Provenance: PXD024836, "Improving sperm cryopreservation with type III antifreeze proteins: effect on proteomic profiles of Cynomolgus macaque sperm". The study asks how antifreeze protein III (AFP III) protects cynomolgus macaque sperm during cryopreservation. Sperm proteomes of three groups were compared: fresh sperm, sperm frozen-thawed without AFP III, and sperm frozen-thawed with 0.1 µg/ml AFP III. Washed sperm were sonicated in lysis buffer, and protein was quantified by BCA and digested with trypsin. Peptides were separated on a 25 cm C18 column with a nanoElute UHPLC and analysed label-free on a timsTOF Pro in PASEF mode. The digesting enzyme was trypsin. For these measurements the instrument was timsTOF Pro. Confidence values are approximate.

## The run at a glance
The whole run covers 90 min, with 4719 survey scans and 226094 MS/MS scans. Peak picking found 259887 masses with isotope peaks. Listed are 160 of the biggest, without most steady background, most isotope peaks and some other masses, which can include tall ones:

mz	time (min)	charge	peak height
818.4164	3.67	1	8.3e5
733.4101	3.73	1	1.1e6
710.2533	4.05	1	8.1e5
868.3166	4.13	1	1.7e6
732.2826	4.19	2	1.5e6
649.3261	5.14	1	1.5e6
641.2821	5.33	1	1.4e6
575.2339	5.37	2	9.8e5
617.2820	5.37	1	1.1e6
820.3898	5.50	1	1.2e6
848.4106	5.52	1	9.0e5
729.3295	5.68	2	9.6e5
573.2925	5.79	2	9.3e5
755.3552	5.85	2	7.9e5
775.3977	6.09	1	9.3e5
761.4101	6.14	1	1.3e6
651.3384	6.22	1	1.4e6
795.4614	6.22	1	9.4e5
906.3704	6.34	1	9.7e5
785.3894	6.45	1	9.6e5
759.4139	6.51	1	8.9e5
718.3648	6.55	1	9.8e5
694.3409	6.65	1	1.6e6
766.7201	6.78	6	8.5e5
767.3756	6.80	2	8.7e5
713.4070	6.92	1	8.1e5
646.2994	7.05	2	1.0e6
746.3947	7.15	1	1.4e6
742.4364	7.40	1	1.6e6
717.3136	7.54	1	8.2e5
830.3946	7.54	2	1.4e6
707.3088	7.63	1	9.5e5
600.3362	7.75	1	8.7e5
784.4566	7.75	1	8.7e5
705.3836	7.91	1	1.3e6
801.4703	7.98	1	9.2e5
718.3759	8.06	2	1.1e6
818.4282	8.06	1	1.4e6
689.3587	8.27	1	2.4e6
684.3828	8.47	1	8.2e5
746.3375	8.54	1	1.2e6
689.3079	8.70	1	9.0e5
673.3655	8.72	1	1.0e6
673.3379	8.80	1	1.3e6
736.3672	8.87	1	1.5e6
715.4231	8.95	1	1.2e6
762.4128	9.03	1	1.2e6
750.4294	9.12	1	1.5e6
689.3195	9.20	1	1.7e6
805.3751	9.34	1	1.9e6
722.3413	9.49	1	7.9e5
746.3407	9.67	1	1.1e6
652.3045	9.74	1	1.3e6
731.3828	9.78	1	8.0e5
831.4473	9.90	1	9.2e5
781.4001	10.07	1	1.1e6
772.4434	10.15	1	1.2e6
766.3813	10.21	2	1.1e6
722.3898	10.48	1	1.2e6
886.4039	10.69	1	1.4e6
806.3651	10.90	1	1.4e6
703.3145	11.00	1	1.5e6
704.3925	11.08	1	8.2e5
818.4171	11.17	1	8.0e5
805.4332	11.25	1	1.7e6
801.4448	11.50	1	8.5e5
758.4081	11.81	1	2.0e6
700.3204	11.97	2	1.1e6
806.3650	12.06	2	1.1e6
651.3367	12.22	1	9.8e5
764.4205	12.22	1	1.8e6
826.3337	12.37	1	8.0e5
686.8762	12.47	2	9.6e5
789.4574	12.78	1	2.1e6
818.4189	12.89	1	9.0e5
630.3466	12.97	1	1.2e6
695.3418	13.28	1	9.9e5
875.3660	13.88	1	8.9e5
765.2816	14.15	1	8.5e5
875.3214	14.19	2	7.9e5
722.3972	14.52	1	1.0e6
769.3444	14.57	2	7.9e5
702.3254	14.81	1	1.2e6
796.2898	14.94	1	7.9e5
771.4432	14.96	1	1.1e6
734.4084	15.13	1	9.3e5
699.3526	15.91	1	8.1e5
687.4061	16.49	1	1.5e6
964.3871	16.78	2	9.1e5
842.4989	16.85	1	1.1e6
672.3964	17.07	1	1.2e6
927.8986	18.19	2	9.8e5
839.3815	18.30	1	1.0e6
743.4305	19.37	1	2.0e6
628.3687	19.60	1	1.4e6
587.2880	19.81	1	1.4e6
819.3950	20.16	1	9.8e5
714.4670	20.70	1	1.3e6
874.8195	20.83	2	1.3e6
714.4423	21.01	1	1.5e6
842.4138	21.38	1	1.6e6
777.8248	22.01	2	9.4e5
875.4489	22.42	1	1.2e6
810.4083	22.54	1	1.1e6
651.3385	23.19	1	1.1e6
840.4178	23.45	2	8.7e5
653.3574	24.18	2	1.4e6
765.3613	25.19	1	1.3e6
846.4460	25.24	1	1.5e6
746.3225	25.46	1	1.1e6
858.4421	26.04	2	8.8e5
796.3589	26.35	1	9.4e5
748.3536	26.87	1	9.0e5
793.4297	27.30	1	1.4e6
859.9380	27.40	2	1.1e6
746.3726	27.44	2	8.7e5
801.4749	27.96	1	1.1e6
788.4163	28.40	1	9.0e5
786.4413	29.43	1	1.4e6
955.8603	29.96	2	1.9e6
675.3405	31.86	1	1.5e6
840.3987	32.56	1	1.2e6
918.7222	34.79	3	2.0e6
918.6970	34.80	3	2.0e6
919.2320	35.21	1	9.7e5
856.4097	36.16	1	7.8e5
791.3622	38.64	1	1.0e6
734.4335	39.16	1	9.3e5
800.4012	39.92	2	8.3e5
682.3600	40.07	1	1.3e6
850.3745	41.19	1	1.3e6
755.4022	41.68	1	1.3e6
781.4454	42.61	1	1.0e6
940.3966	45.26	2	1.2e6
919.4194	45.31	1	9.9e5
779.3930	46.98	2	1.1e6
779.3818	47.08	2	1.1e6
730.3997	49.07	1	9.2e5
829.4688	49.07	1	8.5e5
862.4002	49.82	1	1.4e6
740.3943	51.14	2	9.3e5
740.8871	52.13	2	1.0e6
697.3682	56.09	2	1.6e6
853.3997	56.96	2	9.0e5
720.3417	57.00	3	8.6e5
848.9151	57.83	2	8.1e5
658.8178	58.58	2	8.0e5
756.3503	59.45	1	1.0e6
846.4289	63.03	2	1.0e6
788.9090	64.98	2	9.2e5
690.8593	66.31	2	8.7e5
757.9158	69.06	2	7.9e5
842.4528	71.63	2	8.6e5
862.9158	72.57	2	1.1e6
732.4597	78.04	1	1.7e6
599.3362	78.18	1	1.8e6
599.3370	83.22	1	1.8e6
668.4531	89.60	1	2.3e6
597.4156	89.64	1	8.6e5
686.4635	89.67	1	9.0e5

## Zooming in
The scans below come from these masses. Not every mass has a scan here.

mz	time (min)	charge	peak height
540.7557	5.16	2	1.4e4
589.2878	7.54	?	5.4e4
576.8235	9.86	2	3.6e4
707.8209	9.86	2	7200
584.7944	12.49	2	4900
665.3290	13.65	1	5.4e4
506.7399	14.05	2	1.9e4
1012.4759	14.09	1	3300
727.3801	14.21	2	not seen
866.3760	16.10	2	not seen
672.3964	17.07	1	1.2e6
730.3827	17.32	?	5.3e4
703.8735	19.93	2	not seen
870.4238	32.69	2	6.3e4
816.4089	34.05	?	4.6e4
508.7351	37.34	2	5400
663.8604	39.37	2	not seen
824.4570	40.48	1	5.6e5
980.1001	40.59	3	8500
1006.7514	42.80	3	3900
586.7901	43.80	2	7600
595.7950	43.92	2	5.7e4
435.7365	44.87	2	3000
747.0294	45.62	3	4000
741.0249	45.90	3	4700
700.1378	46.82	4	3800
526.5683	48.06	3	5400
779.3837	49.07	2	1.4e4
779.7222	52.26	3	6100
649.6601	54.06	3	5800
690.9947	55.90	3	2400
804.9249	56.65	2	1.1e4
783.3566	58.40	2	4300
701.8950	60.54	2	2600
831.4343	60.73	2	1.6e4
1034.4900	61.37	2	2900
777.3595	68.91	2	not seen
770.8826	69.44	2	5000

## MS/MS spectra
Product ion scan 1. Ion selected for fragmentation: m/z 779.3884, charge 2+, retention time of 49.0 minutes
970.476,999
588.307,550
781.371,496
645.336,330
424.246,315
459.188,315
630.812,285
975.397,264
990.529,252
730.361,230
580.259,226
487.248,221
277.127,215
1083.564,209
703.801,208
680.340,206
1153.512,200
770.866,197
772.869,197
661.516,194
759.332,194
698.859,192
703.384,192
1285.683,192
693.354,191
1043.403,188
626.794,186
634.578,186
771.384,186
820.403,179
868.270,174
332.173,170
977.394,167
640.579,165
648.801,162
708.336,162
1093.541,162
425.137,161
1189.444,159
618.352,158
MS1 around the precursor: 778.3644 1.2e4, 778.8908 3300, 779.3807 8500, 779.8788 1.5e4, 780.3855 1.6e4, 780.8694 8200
Ions assigned: y9 = 970.476; y10 = 1083.564; b5 = 588.307
Ranking:
1) QFQALPGPPALMC[Carbamidomethyl]K: 0.60
2) none of these: 0.40

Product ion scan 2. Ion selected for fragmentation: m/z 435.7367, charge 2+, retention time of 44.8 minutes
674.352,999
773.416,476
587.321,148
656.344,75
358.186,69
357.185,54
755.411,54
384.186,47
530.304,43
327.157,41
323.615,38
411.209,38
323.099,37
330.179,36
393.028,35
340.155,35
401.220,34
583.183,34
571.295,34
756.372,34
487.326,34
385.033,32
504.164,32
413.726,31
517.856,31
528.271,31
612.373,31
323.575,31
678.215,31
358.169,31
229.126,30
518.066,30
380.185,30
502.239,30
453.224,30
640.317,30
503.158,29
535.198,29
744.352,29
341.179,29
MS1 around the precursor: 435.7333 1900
Ions assigned: y6 = 530.304; y7 = 587.321; y8 = 674.352; y9 = 773.416; b4 = 341.179; y2-NH3 = 229.126; y4-NH3 = 357.185; y8-H2O = 656.344; y9-H2O = 755.411
Ranking:
1) PVSGGVGAAR: 0.85
2) none of these: 0.15

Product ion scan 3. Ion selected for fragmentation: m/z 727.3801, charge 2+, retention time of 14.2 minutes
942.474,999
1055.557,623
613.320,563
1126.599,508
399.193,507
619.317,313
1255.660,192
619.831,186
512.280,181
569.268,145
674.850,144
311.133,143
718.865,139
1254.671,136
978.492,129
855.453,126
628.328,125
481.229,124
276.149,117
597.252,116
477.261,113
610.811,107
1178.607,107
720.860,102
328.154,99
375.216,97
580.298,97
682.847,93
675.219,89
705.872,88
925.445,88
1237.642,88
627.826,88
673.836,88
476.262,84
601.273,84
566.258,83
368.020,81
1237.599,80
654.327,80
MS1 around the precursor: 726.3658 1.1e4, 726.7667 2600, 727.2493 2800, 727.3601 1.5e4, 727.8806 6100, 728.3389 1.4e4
Ions assigned: y2 = 276.149; y3 = 375.216; y4 = 476.262; y5 = 613.320; y7 = 855.453; y8 = 942.474; y9 = 1055.557; y10 = 1126.599; y11 = 1254.671; y11²⁺ = 627.826; b3 = 328.154; b4 = 399.193; b5 = 512.280; b9 = 978.492; b11 = 1178.607; b12²⁺ = 654.327; y8-NH3 = 925.445; y11-NH3 = 1237.642; y11-NH3²⁺ = 619.317; y12-H2O²⁺ = 682.847; b3-NH3 = 311.133; b9-NH3²⁺ = 481.229; prec-NH3²⁺ = 718.865; y11²⁺ M+1 = 628.328
Ranking:
1) AQQALSELHTVEK: 0.99

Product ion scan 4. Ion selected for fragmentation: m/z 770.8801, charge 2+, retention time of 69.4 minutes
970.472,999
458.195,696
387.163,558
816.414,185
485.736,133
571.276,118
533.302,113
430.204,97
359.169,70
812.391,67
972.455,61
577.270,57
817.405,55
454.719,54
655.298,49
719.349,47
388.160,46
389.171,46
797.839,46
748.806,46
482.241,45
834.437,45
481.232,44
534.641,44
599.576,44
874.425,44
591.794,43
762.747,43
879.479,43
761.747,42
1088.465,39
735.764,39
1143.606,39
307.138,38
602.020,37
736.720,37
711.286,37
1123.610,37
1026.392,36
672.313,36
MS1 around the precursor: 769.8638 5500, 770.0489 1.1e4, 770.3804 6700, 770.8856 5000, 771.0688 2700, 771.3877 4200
Ions assigned: y2 = 307.138; y6 = 719.349; y7 = 816.414; y9 = 970.472; y9²⁺ = 485.736; b3 = 387.163; b4 = 458.195; b5 = 571.276; a3 = 359.169; a4 = 430.204; internal PGPPAL = 533.302
Ranking:
1) [Gln->pyro-Glu]-QFQALPGPPALMC[Carbamidomethyl]K: 0.90

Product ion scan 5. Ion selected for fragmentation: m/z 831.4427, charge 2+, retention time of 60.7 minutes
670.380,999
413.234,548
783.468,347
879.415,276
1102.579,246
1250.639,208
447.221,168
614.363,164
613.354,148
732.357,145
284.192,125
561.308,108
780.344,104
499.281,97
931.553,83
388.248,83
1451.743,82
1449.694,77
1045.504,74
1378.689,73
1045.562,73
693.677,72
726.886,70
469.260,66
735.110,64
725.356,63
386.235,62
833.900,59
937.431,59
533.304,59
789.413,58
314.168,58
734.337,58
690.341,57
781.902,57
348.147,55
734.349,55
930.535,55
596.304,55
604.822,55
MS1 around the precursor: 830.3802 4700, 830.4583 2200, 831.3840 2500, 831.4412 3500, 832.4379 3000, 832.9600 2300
Ions assigned: y3 = 388.248; y5 = 613.354; y6 = 670.380; y7 = 783.468; y8 = 930.535; y9 = 1045.562; y10 = 1102.579; y12 = 1378.689; y13²⁺ = 725.356; y14²⁺ = 781.902; b3 = 284.192; b4 = 413.234; b7 = 732.357; b8 = 879.415; y4-NH3 = 499.281; internal IAE = 314.168
Ranking:
1) VIAEFGDFLGPQQIK: 0.99

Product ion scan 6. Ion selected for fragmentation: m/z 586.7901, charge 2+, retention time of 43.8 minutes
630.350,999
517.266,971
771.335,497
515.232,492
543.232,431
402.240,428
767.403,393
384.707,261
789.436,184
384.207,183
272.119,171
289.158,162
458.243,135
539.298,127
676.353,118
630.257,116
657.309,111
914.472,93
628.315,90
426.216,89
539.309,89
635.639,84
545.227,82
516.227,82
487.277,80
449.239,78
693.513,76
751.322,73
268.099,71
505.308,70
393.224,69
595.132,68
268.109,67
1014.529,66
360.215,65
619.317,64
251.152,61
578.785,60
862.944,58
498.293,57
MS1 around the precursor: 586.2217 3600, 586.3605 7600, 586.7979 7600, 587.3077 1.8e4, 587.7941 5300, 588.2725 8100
Ions assigned: y3 = 289.158; y4 = 402.240; y5 = 517.266; y6 = 630.350; y7 = 767.403; y7²⁺ = 384.207; y8 = 914.472; b4 = 543.232; b6 = 771.335; a4 = 515.232
Ranking:
1) [Glu->pyro-Glu]-EFFHIDIGGR: 0.70
2) none of these: 0.30

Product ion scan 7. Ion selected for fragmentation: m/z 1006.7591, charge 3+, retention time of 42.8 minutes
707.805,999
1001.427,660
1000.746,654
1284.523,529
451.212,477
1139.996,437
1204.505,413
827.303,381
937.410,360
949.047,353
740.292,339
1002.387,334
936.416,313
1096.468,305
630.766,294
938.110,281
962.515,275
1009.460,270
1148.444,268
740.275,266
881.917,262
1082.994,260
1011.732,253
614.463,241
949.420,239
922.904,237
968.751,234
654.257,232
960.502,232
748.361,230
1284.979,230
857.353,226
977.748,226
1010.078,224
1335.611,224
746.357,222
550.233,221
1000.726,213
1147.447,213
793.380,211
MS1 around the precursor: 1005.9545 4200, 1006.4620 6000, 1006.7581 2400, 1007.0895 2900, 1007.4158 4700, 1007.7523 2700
Ions assigned: y4 = 550.233; y6 = 746.357; y9 = 1147.447; y10²⁺ = 630.766; y12²⁺ = 707.805; y20²⁺ = 1096.468; y21²⁺ = 1139.996; y22²⁺ = 1204.505; y23²⁺ = 1284.523; y26³⁺ = 977.748; b4 = 451.212; b6 = 740.292; b7 = 827.303; b18²⁺ = 936.416; b19-NH3²⁺ = 1001.427; prec-H2O³⁺ = 1000.746; y9 M+1 = 1148.444
Ranking:
1) SSYLC[Carbamidomethyl]ESGPQAHATDPGIFSS[Phospho]PVC[Carbamidomethyl]TNR: 0.65
2) SSYLC[Carbamidomethyl]ESGPQAHATDPGIFS[Phospho]SPVC[Carbamidomethyl]TNR: 0.20
3) none of these: 0.15

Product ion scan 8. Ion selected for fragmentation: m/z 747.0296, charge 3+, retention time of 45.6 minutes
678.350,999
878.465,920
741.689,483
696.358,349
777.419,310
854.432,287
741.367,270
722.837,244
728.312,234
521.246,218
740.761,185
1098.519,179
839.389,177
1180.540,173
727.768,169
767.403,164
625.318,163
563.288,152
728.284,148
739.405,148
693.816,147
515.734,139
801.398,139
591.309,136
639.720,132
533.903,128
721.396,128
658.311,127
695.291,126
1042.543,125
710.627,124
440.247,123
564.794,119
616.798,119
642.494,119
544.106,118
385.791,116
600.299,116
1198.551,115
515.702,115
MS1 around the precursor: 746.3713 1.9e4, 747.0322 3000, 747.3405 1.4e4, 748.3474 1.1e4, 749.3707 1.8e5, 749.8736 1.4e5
Ions assigned: y5 = 678.350; y6 = 777.419; y7 = 878.465; y10²⁺ = 600.299; b5 = 625.318; b6 = 696.358; b7 = 767.403; b8 = 854.432; b12 = 1198.551; y9-NH3²⁺ = 563.288; y10-H2O²⁺ = 591.309; b12-H2O = 1180.540; b14-H2O²⁺ = 722.837; a7 = 739.405; prec-NH3³⁺ = 741.367
Ranking:
1) ERPELAASEGGTYTVDFLQR: 0.90

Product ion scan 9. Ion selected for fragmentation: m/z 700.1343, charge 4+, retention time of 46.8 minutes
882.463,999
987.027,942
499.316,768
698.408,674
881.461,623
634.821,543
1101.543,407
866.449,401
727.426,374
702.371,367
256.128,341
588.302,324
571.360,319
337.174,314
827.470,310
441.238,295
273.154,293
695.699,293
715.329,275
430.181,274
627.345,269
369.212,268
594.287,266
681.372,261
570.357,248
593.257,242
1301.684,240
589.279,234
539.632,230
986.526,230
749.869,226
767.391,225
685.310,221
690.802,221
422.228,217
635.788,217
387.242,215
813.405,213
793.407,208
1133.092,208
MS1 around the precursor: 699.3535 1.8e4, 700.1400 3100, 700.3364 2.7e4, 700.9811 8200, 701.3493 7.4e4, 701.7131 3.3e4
Ions assigned: y7 = 767.391; y8 = 866.449; y16²⁺ = 881.461; y18²⁺ = 986.526; b2 = 273.154; b4 = 499.316; b5 = 570.357; b6 = 698.408; b2-NH3 = 256.128; b3-NH3 = 369.212; internal LAQQ = 441.238
Ranking:
1) TK[Carbamyl]LLAQQPLPVHQPHSLVSEGFTVK: 0.35
2) none of these: 0.65

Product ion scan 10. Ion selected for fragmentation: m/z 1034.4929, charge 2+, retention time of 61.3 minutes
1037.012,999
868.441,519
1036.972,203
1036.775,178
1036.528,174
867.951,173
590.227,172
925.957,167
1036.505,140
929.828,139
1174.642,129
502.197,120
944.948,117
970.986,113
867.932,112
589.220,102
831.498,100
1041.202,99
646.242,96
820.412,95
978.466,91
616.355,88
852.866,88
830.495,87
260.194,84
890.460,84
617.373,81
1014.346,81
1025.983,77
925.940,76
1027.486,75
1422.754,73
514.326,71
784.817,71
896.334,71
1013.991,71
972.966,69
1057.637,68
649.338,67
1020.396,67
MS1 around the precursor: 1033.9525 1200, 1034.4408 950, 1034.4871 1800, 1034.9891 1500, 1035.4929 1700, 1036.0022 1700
Ions assigned: y2 = 260.194; y5 = 616.355; y7 = 830.495; y9 = 1057.637; y12 = 1422.754; y16²⁺ = 867.951; b5 = 502.197; b6 = 589.220; b7 = 646.242; b9 = 896.334; prec-NH3²⁺ = 1025.983
Ranking:
1) SMDPASGYSN[Deamidated]NITIDQILK: 0.45
2) SMDPASGYSNN[Deamidated]ITIDQILK: 0.45

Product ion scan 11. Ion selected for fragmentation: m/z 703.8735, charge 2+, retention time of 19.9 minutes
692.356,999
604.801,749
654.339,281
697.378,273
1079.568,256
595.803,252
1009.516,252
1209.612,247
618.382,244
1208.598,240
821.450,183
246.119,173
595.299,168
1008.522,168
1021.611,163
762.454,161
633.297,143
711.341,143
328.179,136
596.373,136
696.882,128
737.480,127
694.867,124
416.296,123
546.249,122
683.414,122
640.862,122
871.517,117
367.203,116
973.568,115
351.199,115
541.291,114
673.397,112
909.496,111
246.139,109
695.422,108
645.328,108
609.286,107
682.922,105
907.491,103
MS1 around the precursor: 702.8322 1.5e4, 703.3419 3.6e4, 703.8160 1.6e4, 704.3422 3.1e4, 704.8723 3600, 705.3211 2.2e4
Ions assigned: y5 = 595.299; y6 = 692.356; y8 = 907.491; y9 = 1008.522; y10 = 1079.568; y11 = 1208.598; y11²⁺ = 604.801; y12²⁺ = 654.339; b3 = 328.179; y11-H2O²⁺ = 595.803; y12-H2O²⁺ = 645.328; b7-H2O = 697.378; prec-H2O²⁺ = 694.867; internal PGLYD = 546.249
Ranking:
1) VVEATSKPGLYDK: 0.99

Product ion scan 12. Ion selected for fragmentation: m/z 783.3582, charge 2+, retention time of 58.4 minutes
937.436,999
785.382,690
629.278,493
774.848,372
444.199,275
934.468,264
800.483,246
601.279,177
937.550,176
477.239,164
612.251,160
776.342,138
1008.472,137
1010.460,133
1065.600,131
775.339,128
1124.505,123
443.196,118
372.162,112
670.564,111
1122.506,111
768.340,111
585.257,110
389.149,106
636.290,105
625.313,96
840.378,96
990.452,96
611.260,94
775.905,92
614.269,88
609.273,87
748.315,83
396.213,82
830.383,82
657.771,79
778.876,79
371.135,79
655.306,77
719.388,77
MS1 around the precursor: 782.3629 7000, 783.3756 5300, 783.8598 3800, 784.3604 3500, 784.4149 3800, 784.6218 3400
Ions assigned: y4 = 477.239; y7 = 840.378; y8 = 937.436; y9 = 1008.472; y10 = 1122.506; b3 = 444.199; b5 = 629.278; y9-H2O = 990.452; b5-H2O = 611.260; b5-NH3 = 612.251; a5 = 601.279; prec-NH3²⁺ = 774.848; internal AWN = 372.162; internal AWNA = 443.196
Ranking:
1) WAWNAPSEFC[Carbamidomethyl]LGK: 0.90

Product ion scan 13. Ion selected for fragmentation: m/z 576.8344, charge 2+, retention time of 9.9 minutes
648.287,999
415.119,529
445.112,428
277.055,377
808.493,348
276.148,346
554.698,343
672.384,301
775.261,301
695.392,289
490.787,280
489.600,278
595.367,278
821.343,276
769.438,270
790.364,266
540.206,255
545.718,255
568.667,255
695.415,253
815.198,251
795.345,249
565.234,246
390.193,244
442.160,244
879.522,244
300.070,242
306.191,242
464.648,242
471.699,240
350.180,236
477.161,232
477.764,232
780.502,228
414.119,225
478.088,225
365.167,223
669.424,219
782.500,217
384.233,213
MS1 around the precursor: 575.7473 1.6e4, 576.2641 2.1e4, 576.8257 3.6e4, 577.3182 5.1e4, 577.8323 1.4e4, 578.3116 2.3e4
Ions assigned: y2 = 276.148; y6 = 672.384; y7 = 769.438; b3 = 384.233; b6 = 695.415; b7 = 808.493; a7 = 780.502
Ranking:
1) LNRPLTLS[Dehydrated]EK: 0.25
2) LNRPLTLSE[Dehydrated]K: 0.15
3) none of these: 0.60

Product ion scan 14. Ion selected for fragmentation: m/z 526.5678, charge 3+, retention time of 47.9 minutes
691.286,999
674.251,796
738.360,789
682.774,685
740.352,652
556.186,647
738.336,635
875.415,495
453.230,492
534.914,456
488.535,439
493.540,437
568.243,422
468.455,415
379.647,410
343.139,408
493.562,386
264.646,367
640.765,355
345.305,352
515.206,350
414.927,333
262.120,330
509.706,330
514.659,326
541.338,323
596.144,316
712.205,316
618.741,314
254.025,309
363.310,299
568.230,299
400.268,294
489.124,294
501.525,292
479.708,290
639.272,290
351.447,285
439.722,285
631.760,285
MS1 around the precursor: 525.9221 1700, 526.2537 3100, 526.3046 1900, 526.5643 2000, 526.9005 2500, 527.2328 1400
Ions assigned: y3 = 453.230; y6 = 738.360; y7 = 875.415; y11²⁺ = 691.286; y8-NH3²⁺ = 509.706; y11-NH3²⁺ = 682.774
Ranking:
1) VPNMTC[Carbamidomethyl]HGIDFMR: 0.75
2) none of these: 0.25

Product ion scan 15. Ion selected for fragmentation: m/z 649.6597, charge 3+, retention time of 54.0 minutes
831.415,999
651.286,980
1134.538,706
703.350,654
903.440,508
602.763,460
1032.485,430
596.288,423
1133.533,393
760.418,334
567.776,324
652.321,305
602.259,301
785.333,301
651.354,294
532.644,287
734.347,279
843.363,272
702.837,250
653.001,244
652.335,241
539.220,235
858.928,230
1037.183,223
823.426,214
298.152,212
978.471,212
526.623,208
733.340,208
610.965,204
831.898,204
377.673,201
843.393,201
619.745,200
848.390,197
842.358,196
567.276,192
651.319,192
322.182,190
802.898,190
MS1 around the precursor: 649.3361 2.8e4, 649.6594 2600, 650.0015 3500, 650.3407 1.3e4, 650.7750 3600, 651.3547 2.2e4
Ions assigned: y5 = 596.288; y6 = 733.340; y8 = 903.440; y9 = 1032.485; y10 = 1133.533; y10²⁺ = 567.276; y12²⁺ = 652.335; y13²⁺ = 702.837; y15²⁺ = 802.898; y16²⁺ = 831.415
Ranking:
1) VWGSITGLTEGLHGFHVH: 0.90

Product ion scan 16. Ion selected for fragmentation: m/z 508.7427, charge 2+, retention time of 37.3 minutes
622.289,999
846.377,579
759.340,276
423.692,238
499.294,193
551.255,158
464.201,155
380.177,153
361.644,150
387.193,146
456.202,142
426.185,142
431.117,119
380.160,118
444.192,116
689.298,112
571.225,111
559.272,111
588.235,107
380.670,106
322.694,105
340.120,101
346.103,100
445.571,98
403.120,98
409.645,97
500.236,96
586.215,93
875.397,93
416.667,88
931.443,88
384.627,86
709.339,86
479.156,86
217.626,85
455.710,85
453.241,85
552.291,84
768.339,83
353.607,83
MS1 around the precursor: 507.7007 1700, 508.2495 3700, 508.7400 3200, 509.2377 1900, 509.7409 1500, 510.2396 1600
Ions assigned: y5 = 622.289; y6 = 759.340; y6²⁺ = 380.177; y7 = 846.377; y7²⁺ = 423.692; prec-NH3²⁺ = 500.236; internal SHD = 340.120
Ranking:
1) GISHDFQGR: 0.60
2) none of these: 0.40

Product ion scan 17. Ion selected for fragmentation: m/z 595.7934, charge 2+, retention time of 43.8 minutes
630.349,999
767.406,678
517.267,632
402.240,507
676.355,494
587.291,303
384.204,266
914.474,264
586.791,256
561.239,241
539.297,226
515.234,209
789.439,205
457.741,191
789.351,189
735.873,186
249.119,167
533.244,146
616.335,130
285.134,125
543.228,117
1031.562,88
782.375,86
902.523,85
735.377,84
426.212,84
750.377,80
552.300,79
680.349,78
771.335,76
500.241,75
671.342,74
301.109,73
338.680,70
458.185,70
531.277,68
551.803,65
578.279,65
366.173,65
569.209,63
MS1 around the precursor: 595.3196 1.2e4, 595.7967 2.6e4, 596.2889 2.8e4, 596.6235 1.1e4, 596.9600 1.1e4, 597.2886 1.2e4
Ions assigned: y4 = 402.240; y5 = 517.267; y6 = 630.349; y7 = 767.406; y7²⁺ = 384.204; y8 = 914.474; y8²⁺ = 457.741; y9²⁺ = 531.277; b4 = 561.239; b6 = 789.351; y5-NH3 = 500.241; y7-NH3 = 750.377; b4-H2O = 543.228; b6-H2O = 771.335; a2 = 249.119; a4 = 533.244; prec-H2O²⁺ = 586.791; internal HID = 366.173; prec-H2O²⁺ M+1 = 587.291
Ranking:
1) EFFHIDIGGR: 0.99

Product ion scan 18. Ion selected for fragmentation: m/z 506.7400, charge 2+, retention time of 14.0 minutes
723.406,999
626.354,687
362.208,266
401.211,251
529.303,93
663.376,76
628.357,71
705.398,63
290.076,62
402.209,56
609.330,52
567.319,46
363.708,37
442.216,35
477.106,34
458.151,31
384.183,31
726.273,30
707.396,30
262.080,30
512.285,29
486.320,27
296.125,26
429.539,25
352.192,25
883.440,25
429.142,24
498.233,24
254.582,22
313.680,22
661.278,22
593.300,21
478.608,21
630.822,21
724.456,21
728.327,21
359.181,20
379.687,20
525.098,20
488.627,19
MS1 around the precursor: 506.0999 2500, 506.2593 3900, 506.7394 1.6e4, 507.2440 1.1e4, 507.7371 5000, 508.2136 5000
Ions assigned: y3 = 401.211; y4 = 529.303; y5 = 626.354; y5²⁺ = 313.680; y6 = 723.406; y6²⁺ = 362.208; y7 = 883.440; y7²⁺ = 442.216; b2 = 290.076; y3-NH3 = 384.183; y5-NH3 = 609.330; y6-H2O = 705.398; a2 = 262.080; prec-NH3²⁺ = 498.233
Ranking:
1) EC[Carbamidomethyl]PPKPER: 0.99

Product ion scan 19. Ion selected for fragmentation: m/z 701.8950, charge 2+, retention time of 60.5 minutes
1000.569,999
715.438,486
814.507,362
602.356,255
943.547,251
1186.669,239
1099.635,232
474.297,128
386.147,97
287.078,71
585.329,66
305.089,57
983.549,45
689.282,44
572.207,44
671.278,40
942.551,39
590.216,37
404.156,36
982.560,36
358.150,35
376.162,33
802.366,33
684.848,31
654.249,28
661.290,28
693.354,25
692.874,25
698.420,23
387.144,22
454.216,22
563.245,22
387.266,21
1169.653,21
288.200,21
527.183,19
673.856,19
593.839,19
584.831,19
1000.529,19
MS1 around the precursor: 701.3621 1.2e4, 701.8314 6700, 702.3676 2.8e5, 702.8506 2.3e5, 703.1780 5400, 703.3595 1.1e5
Ions assigned: y2 = 288.200; y3 = 387.266; y4 = 474.297; y5 = 602.356; y6 = 715.438; y7 = 814.507; y8 = 943.547; y9 = 1000.569; y10 = 1099.635; y11 = 1186.669; y11²⁺ = 593.839; y5-NH3 = 585.329; y9-H2O = 982.560; y9-NH3 = 983.549; y11-H2O²⁺ = 584.831
Ranking:
1) GRSVGEVLQSVLR at M+3: 0.90

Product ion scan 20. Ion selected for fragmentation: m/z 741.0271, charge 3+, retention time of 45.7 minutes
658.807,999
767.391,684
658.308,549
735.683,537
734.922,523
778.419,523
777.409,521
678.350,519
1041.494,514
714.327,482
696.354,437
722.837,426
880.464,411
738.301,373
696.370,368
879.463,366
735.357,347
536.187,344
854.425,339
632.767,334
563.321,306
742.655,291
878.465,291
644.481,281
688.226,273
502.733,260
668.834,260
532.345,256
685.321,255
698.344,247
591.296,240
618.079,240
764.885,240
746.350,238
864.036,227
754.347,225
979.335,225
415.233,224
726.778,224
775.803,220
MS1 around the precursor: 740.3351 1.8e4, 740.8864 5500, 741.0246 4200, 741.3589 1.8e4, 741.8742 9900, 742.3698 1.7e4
Ions assigned: y4 = 563.321; y5 = 678.350; y6 = 777.409; y7 = 878.465; y10²⁺ = 591.296; b6 = 696.370; b7 = 767.391; b8 = 854.425; b14²⁺ = 722.837; y14-H2O²⁺ = 754.347; b14-NH3²⁺ = 714.327; prec-NH3³⁺ = 735.357; y6 M+1 = 778.419
Ranking:
1) ERPELAASEGGT[Dehydrated]YTVDFLQR: 0.25
2) ERPELAASE[Dehydrated]GGTYTVDFLQR: 0.05
3) none of these: 0.70

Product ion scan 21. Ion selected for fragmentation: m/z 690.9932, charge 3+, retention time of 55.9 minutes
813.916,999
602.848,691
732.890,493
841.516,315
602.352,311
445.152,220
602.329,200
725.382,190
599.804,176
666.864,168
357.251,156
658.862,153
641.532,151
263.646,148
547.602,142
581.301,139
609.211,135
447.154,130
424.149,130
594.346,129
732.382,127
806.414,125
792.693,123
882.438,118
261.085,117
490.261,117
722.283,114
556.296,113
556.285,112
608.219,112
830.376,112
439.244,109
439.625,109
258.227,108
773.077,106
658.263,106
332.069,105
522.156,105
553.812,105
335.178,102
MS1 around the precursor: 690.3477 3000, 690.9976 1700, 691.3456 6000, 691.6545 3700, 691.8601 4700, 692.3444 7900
Ions assigned: y3 = 357.251; y7 = 841.516; y9²⁺ = 553.812; y10²⁺ = 602.352; y11²⁺ = 666.864; y12²⁺ = 732.382; y13²⁺ = 813.916; b3 = 332.069; b4 = 445.152; b5 = 608.219; internal YME = 424.149
Ranking:
1) C[Pyro-carbamidomethyl]GMIYMEPHQLGWKPLK: 0.40
2) none of these: 0.60

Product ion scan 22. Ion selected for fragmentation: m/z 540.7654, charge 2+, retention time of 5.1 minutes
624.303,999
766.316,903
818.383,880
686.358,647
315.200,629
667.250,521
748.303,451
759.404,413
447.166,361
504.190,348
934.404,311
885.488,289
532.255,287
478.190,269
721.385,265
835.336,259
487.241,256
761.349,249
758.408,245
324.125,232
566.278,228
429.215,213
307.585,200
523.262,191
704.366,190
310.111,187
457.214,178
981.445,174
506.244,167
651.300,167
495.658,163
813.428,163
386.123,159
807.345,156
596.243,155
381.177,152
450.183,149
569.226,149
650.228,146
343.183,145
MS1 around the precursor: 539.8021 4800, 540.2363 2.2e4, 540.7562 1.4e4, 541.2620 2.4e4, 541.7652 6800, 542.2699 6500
Ions assigned: y3 = 315.200; y5 = 487.241; y6 = 624.303; y8 = 818.383; y9 = 981.445; b4 = 457.214; b6 = 651.300; b7 = 766.316; b9 = 934.404; b7-H2O = 748.303; internal HGD = 310.111; internal HHGD = 447.166
Ranking:
1) VYGHHGDPAK: 0.90

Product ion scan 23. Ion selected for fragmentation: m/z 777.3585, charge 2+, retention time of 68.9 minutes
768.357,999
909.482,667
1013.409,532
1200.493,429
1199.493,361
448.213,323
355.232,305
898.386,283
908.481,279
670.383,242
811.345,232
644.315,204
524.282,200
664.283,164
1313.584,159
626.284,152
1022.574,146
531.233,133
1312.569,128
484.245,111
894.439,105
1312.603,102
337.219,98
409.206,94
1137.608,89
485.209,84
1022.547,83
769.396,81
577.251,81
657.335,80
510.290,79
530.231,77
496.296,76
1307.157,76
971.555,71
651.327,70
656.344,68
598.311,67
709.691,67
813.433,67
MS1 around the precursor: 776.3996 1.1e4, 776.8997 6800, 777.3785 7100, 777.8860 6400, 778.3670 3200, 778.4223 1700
Ions assigned: y3 = 448.213; y4 = 577.251; y5 = 664.283; y6 = 811.345; y7 = 898.386; y8 = 1013.409; y9 = 1199.493; y10 = 1312.569; b3 = 355.232; b5 = 656.344; b3-H2O = 337.219; b4-NH3 = 524.282; prec-H2O²⁺ = 768.357; y9 M+1 = 1200.493
Ranking:
1) QLLWDSFSEWDK: 0.99

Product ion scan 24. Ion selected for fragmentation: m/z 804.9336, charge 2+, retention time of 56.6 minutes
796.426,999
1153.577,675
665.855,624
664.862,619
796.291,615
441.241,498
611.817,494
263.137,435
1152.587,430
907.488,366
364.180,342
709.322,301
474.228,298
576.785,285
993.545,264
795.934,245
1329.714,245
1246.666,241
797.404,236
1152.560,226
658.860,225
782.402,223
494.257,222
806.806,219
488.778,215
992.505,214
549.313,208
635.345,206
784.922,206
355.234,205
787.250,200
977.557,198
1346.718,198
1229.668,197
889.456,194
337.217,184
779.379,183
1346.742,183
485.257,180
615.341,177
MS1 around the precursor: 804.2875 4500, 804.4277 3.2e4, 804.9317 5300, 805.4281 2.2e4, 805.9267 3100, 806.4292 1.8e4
Ions assigned: y2 = 263.137; y3 = 364.180; b3 = 355.234; b8 = 907.488; b12 = 1346.742; y4-H2O = 474.228; b3-H2O = 337.217; b9-NH3²⁺ = 494.257; b12-NH3 = 1329.714; b12-H2O²⁺ = 664.862; prec-H2O²⁺ = 795.934; prec-NH3²⁺ = 796.426
Ranking:
1) QLILTNHSPIQTPF: 0.45
2) none of these: 0.55

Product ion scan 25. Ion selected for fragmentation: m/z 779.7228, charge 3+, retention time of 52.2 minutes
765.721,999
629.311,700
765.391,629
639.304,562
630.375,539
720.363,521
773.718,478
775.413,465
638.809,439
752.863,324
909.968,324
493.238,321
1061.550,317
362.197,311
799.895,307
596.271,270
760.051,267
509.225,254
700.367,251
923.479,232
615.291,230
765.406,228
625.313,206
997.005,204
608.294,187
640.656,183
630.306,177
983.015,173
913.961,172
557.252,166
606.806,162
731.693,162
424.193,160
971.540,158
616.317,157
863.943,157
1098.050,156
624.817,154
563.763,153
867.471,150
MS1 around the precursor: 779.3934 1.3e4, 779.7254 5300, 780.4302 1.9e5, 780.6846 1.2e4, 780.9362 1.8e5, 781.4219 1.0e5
Ions assigned: y3 = 362.197; y4 = 493.238; y7 = 720.363; y10 = 1061.550; b10²⁺ = 638.809; b12²⁺ = 752.863; b5-H2O = 596.271; b16-H2O²⁺ = 913.961; prec-H2O³⁺ = 773.718
Ranking:
1) EFVTHPK[Carbamyl]WAHLDIAGVMTNK: 0.25
2) [Carbamyl]-EFVTHPKWAHLDIAGVMTNK: 0.10
3) none of these: 0.65

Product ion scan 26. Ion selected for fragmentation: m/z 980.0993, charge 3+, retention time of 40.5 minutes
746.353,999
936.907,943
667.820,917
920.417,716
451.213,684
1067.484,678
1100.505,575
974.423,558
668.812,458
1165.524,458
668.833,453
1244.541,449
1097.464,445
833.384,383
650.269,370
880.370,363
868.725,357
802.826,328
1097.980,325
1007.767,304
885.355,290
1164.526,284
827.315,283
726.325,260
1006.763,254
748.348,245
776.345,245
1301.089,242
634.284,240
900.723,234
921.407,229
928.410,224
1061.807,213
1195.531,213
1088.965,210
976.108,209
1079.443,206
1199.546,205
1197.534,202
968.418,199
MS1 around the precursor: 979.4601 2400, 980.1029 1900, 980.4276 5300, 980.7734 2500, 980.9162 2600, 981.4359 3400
Ions assigned: y6 = 746.353; y7 = 833.384; y8 = 920.417; y9 = 1067.484; y12²⁺ = 667.820; y22²⁺ = 1164.526; y23²⁺ = 1244.541; y24²⁺ = 1301.089; b4 = 451.213; b7 = 827.315; b15²⁺ = 802.826; b12-H2O²⁺ = 650.269; prec-NH3³⁺ = 974.423
Ranking:
1) SSYLC[Carbamidomethyl]ESGPQAHATDPGIFSSPVC[Carbamidomethyl]TNR: 0.90

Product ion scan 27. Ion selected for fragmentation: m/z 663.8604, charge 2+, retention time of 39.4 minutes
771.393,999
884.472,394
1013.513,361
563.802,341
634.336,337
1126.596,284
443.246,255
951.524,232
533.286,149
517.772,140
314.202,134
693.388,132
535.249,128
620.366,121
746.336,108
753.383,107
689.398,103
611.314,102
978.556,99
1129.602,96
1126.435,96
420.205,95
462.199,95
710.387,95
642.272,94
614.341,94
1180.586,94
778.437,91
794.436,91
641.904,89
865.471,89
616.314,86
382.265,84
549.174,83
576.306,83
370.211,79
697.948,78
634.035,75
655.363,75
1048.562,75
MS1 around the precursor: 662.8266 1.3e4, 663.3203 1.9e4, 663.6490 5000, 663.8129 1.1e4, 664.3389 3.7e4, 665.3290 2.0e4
Ions assigned: y4 = 420.205; y5 = 533.286; y6 = 634.336; y7 = 771.393; y8 = 884.472; y9 = 1013.513; y10 = 1126.596; y10²⁺ = 563.802; b3 = 314.202; b4 = 443.246; b6 = 693.388; b7 = 794.436; b9 = 978.556; y6-H2O = 616.314; y7-H2O = 753.383
Ranking:
1) SLLELHTLASDK: 0.99

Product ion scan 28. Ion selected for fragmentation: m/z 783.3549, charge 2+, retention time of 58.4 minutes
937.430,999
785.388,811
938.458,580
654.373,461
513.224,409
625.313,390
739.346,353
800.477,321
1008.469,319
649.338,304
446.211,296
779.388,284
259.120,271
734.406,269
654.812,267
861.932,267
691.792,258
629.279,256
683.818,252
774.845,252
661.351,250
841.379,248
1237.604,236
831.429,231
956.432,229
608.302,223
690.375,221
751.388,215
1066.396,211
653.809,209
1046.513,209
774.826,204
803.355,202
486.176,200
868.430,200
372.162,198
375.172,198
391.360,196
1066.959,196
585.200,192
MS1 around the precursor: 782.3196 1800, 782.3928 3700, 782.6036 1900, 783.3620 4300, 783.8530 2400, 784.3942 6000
Same precursor as scan 12 and at about the same time. The peaks in common include scan 12's b5, y8 and y9.
Ions assigned: y8 = 937.430; y9 = 1008.469; y11²⁺ = 654.812; b5 = 629.279; prec-NH3²⁺ = 774.845
Ranking:
1) WAWNAPSEFC[Carbamidomethyl]LGK: 0.90

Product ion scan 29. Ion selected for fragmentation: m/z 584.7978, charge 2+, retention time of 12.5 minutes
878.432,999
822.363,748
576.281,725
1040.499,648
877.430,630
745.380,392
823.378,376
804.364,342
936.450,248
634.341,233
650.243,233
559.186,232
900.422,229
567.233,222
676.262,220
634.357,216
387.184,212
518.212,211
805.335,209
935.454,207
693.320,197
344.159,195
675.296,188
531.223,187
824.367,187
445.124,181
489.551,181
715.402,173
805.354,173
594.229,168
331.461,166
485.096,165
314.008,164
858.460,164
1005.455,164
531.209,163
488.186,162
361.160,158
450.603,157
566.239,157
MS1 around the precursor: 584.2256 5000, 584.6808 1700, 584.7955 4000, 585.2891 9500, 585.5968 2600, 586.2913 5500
Ions assigned: y5 = 634.357; y7 = 877.430; y8 = 1040.499; b5²⁺ = 361.160; b6 = 822.363; b7 = 935.454; y6-NH3 = 745.380; b4-NH3 = 518.212; b6-H2O = 804.364; b6-NH3 = 805.354; b8-NH3 = 1005.455; prec-NH3²⁺ = 576.281
Ranking:
1) KYDQWTISK: 0.99

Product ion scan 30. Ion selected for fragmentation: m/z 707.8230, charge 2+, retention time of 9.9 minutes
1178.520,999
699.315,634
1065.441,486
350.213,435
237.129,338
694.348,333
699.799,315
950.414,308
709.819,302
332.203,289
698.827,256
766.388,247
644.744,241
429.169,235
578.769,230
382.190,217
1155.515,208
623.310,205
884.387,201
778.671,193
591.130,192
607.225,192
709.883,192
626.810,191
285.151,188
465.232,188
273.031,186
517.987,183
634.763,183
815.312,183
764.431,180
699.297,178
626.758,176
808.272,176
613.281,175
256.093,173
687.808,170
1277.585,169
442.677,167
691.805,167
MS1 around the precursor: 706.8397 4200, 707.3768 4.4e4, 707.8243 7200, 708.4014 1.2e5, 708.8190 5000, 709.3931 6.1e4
Ions assigned: y9 = 950.414; y10 = 1065.441; y11 = 1178.520; y12 = 1277.585; b2 = 237.129; b3 = 350.213; b4 = 465.232; b6 = 623.310; b7 = 694.348; b12²⁺ = 634.763; b3-H2O = 332.203; prec-H2O²⁺ = 698.827; prec-NH3²⁺ = 699.315
Ranking:
1) HVIN[Deamidated]SAAAQMEDK: 0.99

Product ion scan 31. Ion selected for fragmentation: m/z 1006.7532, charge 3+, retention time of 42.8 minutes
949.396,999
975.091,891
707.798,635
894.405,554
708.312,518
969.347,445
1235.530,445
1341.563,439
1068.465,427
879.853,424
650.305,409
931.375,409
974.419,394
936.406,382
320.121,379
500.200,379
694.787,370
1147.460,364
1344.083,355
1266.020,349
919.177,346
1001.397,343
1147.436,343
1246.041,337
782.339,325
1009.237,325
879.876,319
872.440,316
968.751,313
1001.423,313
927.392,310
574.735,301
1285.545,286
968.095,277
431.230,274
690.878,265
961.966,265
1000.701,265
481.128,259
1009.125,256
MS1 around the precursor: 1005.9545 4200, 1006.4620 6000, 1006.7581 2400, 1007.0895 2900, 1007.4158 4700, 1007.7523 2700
Ions assigned: y9 = 1147.460; b13²⁺ = 694.787; b17²⁺ = 879.876; b18²⁺ = 936.406; y23-H3PO4²⁺ = 1235.530; b3-H2O = 320.121; b18-H2O²⁺ = 927.392; b19-NH3²⁺ = 1001.423
Ranking:
1) SSYLC[Carbamidomethyl]ESGPQAHATDPGIFSS[Phospho]PVC[Carbamidomethyl]TNR: 0.45
2) SSYLC[Carbamidomethyl]ESGPQAHATDPGIFS[Phospho]SPVC[Carbamidomethyl]TNR: 0.10
3) none of these: 0.45

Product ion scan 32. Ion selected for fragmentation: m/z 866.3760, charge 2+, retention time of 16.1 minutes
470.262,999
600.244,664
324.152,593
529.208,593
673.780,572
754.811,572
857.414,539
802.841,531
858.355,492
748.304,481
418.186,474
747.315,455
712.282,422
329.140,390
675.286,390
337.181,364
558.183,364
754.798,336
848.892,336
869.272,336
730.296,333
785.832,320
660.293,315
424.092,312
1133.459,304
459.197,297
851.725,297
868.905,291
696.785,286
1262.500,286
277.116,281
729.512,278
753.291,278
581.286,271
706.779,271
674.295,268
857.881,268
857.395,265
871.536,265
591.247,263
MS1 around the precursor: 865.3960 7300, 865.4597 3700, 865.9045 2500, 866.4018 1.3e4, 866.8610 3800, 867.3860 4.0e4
Ions assigned: y4 = 470.262; b4 = 529.208; b5 = 600.244; b6 = 747.315; b9 = 1133.459; b10 = 1262.500; y5-H2O = 581.286; b6-NH3 = 730.296; b7-H2O = 858.355; prec-H2O²⁺ = 857.395; prec-NH3²⁺ = 857.881; internal EPP = 324.152
Ranking:
1) YNNHAFEEQEPPEK: 0.70
2) none of these: 0.30

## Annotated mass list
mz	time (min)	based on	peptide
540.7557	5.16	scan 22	VYGHHGDPAK
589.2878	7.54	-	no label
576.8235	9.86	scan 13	LNRPLTLS[Dehydrated]EK (only a guess)
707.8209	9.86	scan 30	HVIN[Deamidated]SAAAQMEDK
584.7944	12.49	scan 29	KYDQWTISK
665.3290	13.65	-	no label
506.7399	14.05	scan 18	EC[Carbamidomethyl]PPKPER
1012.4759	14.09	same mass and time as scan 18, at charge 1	EC[Carbamidomethyl]PPKPER
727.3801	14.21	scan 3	AQQALSELHTVEK
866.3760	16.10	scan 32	YNNHAFEEQEPPEK (uncertain)
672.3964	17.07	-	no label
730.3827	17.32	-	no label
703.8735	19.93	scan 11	VVEATSKPGLYDK
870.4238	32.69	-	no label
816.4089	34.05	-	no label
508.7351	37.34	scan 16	GISHDFQGR (uncertain)
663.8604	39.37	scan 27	SLLELHTLASDK
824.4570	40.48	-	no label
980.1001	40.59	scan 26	SSYLC[Carbamidomethyl]ESGPQAHATDPGIFSSPVC[Carbamidomethyl]TNR
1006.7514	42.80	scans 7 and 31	SSYLC[Carbamidomethyl]ESGPQAHATDPGIFSS[Phospho]PVC[Carbamidomethyl]TNR (site uncertain)
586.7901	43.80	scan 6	[Glu->pyro-Glu]-EFFHIDIGGR (uncertain)
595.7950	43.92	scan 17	EFFHIDIGGR
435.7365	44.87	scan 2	PVSGGVGAAR
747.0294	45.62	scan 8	ERPELAASEGGTYTVDFLQR
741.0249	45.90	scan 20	ERPELAASEGGT[Dehydrated]YTVDFLQR (only a guess)
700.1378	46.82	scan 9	TK[Carbamyl]LLAQQPLPVHQPHSLVSEGFTVK (only a guess)
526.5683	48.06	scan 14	VPNMTC[Carbamidomethyl]HGIDFMR (uncertain)
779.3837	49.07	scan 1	QFQALPGPPALMC[Carbamidomethyl]K (uncertain)
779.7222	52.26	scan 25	EFVTHPK[Carbamyl]WAHLDIAGVMTNK (only a guess)
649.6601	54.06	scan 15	VWGSITGLTEGLHGFHVH
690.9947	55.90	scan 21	C[Pyro-carbamidomethyl]GMIYMEPHQLGWKPLK (only a guess)
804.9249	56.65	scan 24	QLILTNHSPIQTPF (only a guess)
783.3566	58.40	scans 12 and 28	WAWNAPSEFC[Carbamidomethyl]LGK
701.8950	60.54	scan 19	GRSVGEVLQSVLR at M+3
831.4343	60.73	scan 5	VIAEFGDFLGPQQIK
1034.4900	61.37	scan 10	SMDPASGYSN[Deamidated]NITIDQILK (site uncertain)
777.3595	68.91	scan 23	QLLWDSFSEWDK
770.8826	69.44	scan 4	[Gln->pyro-Glu]-QFQALPGPPALMC[Carbamidomethyl]K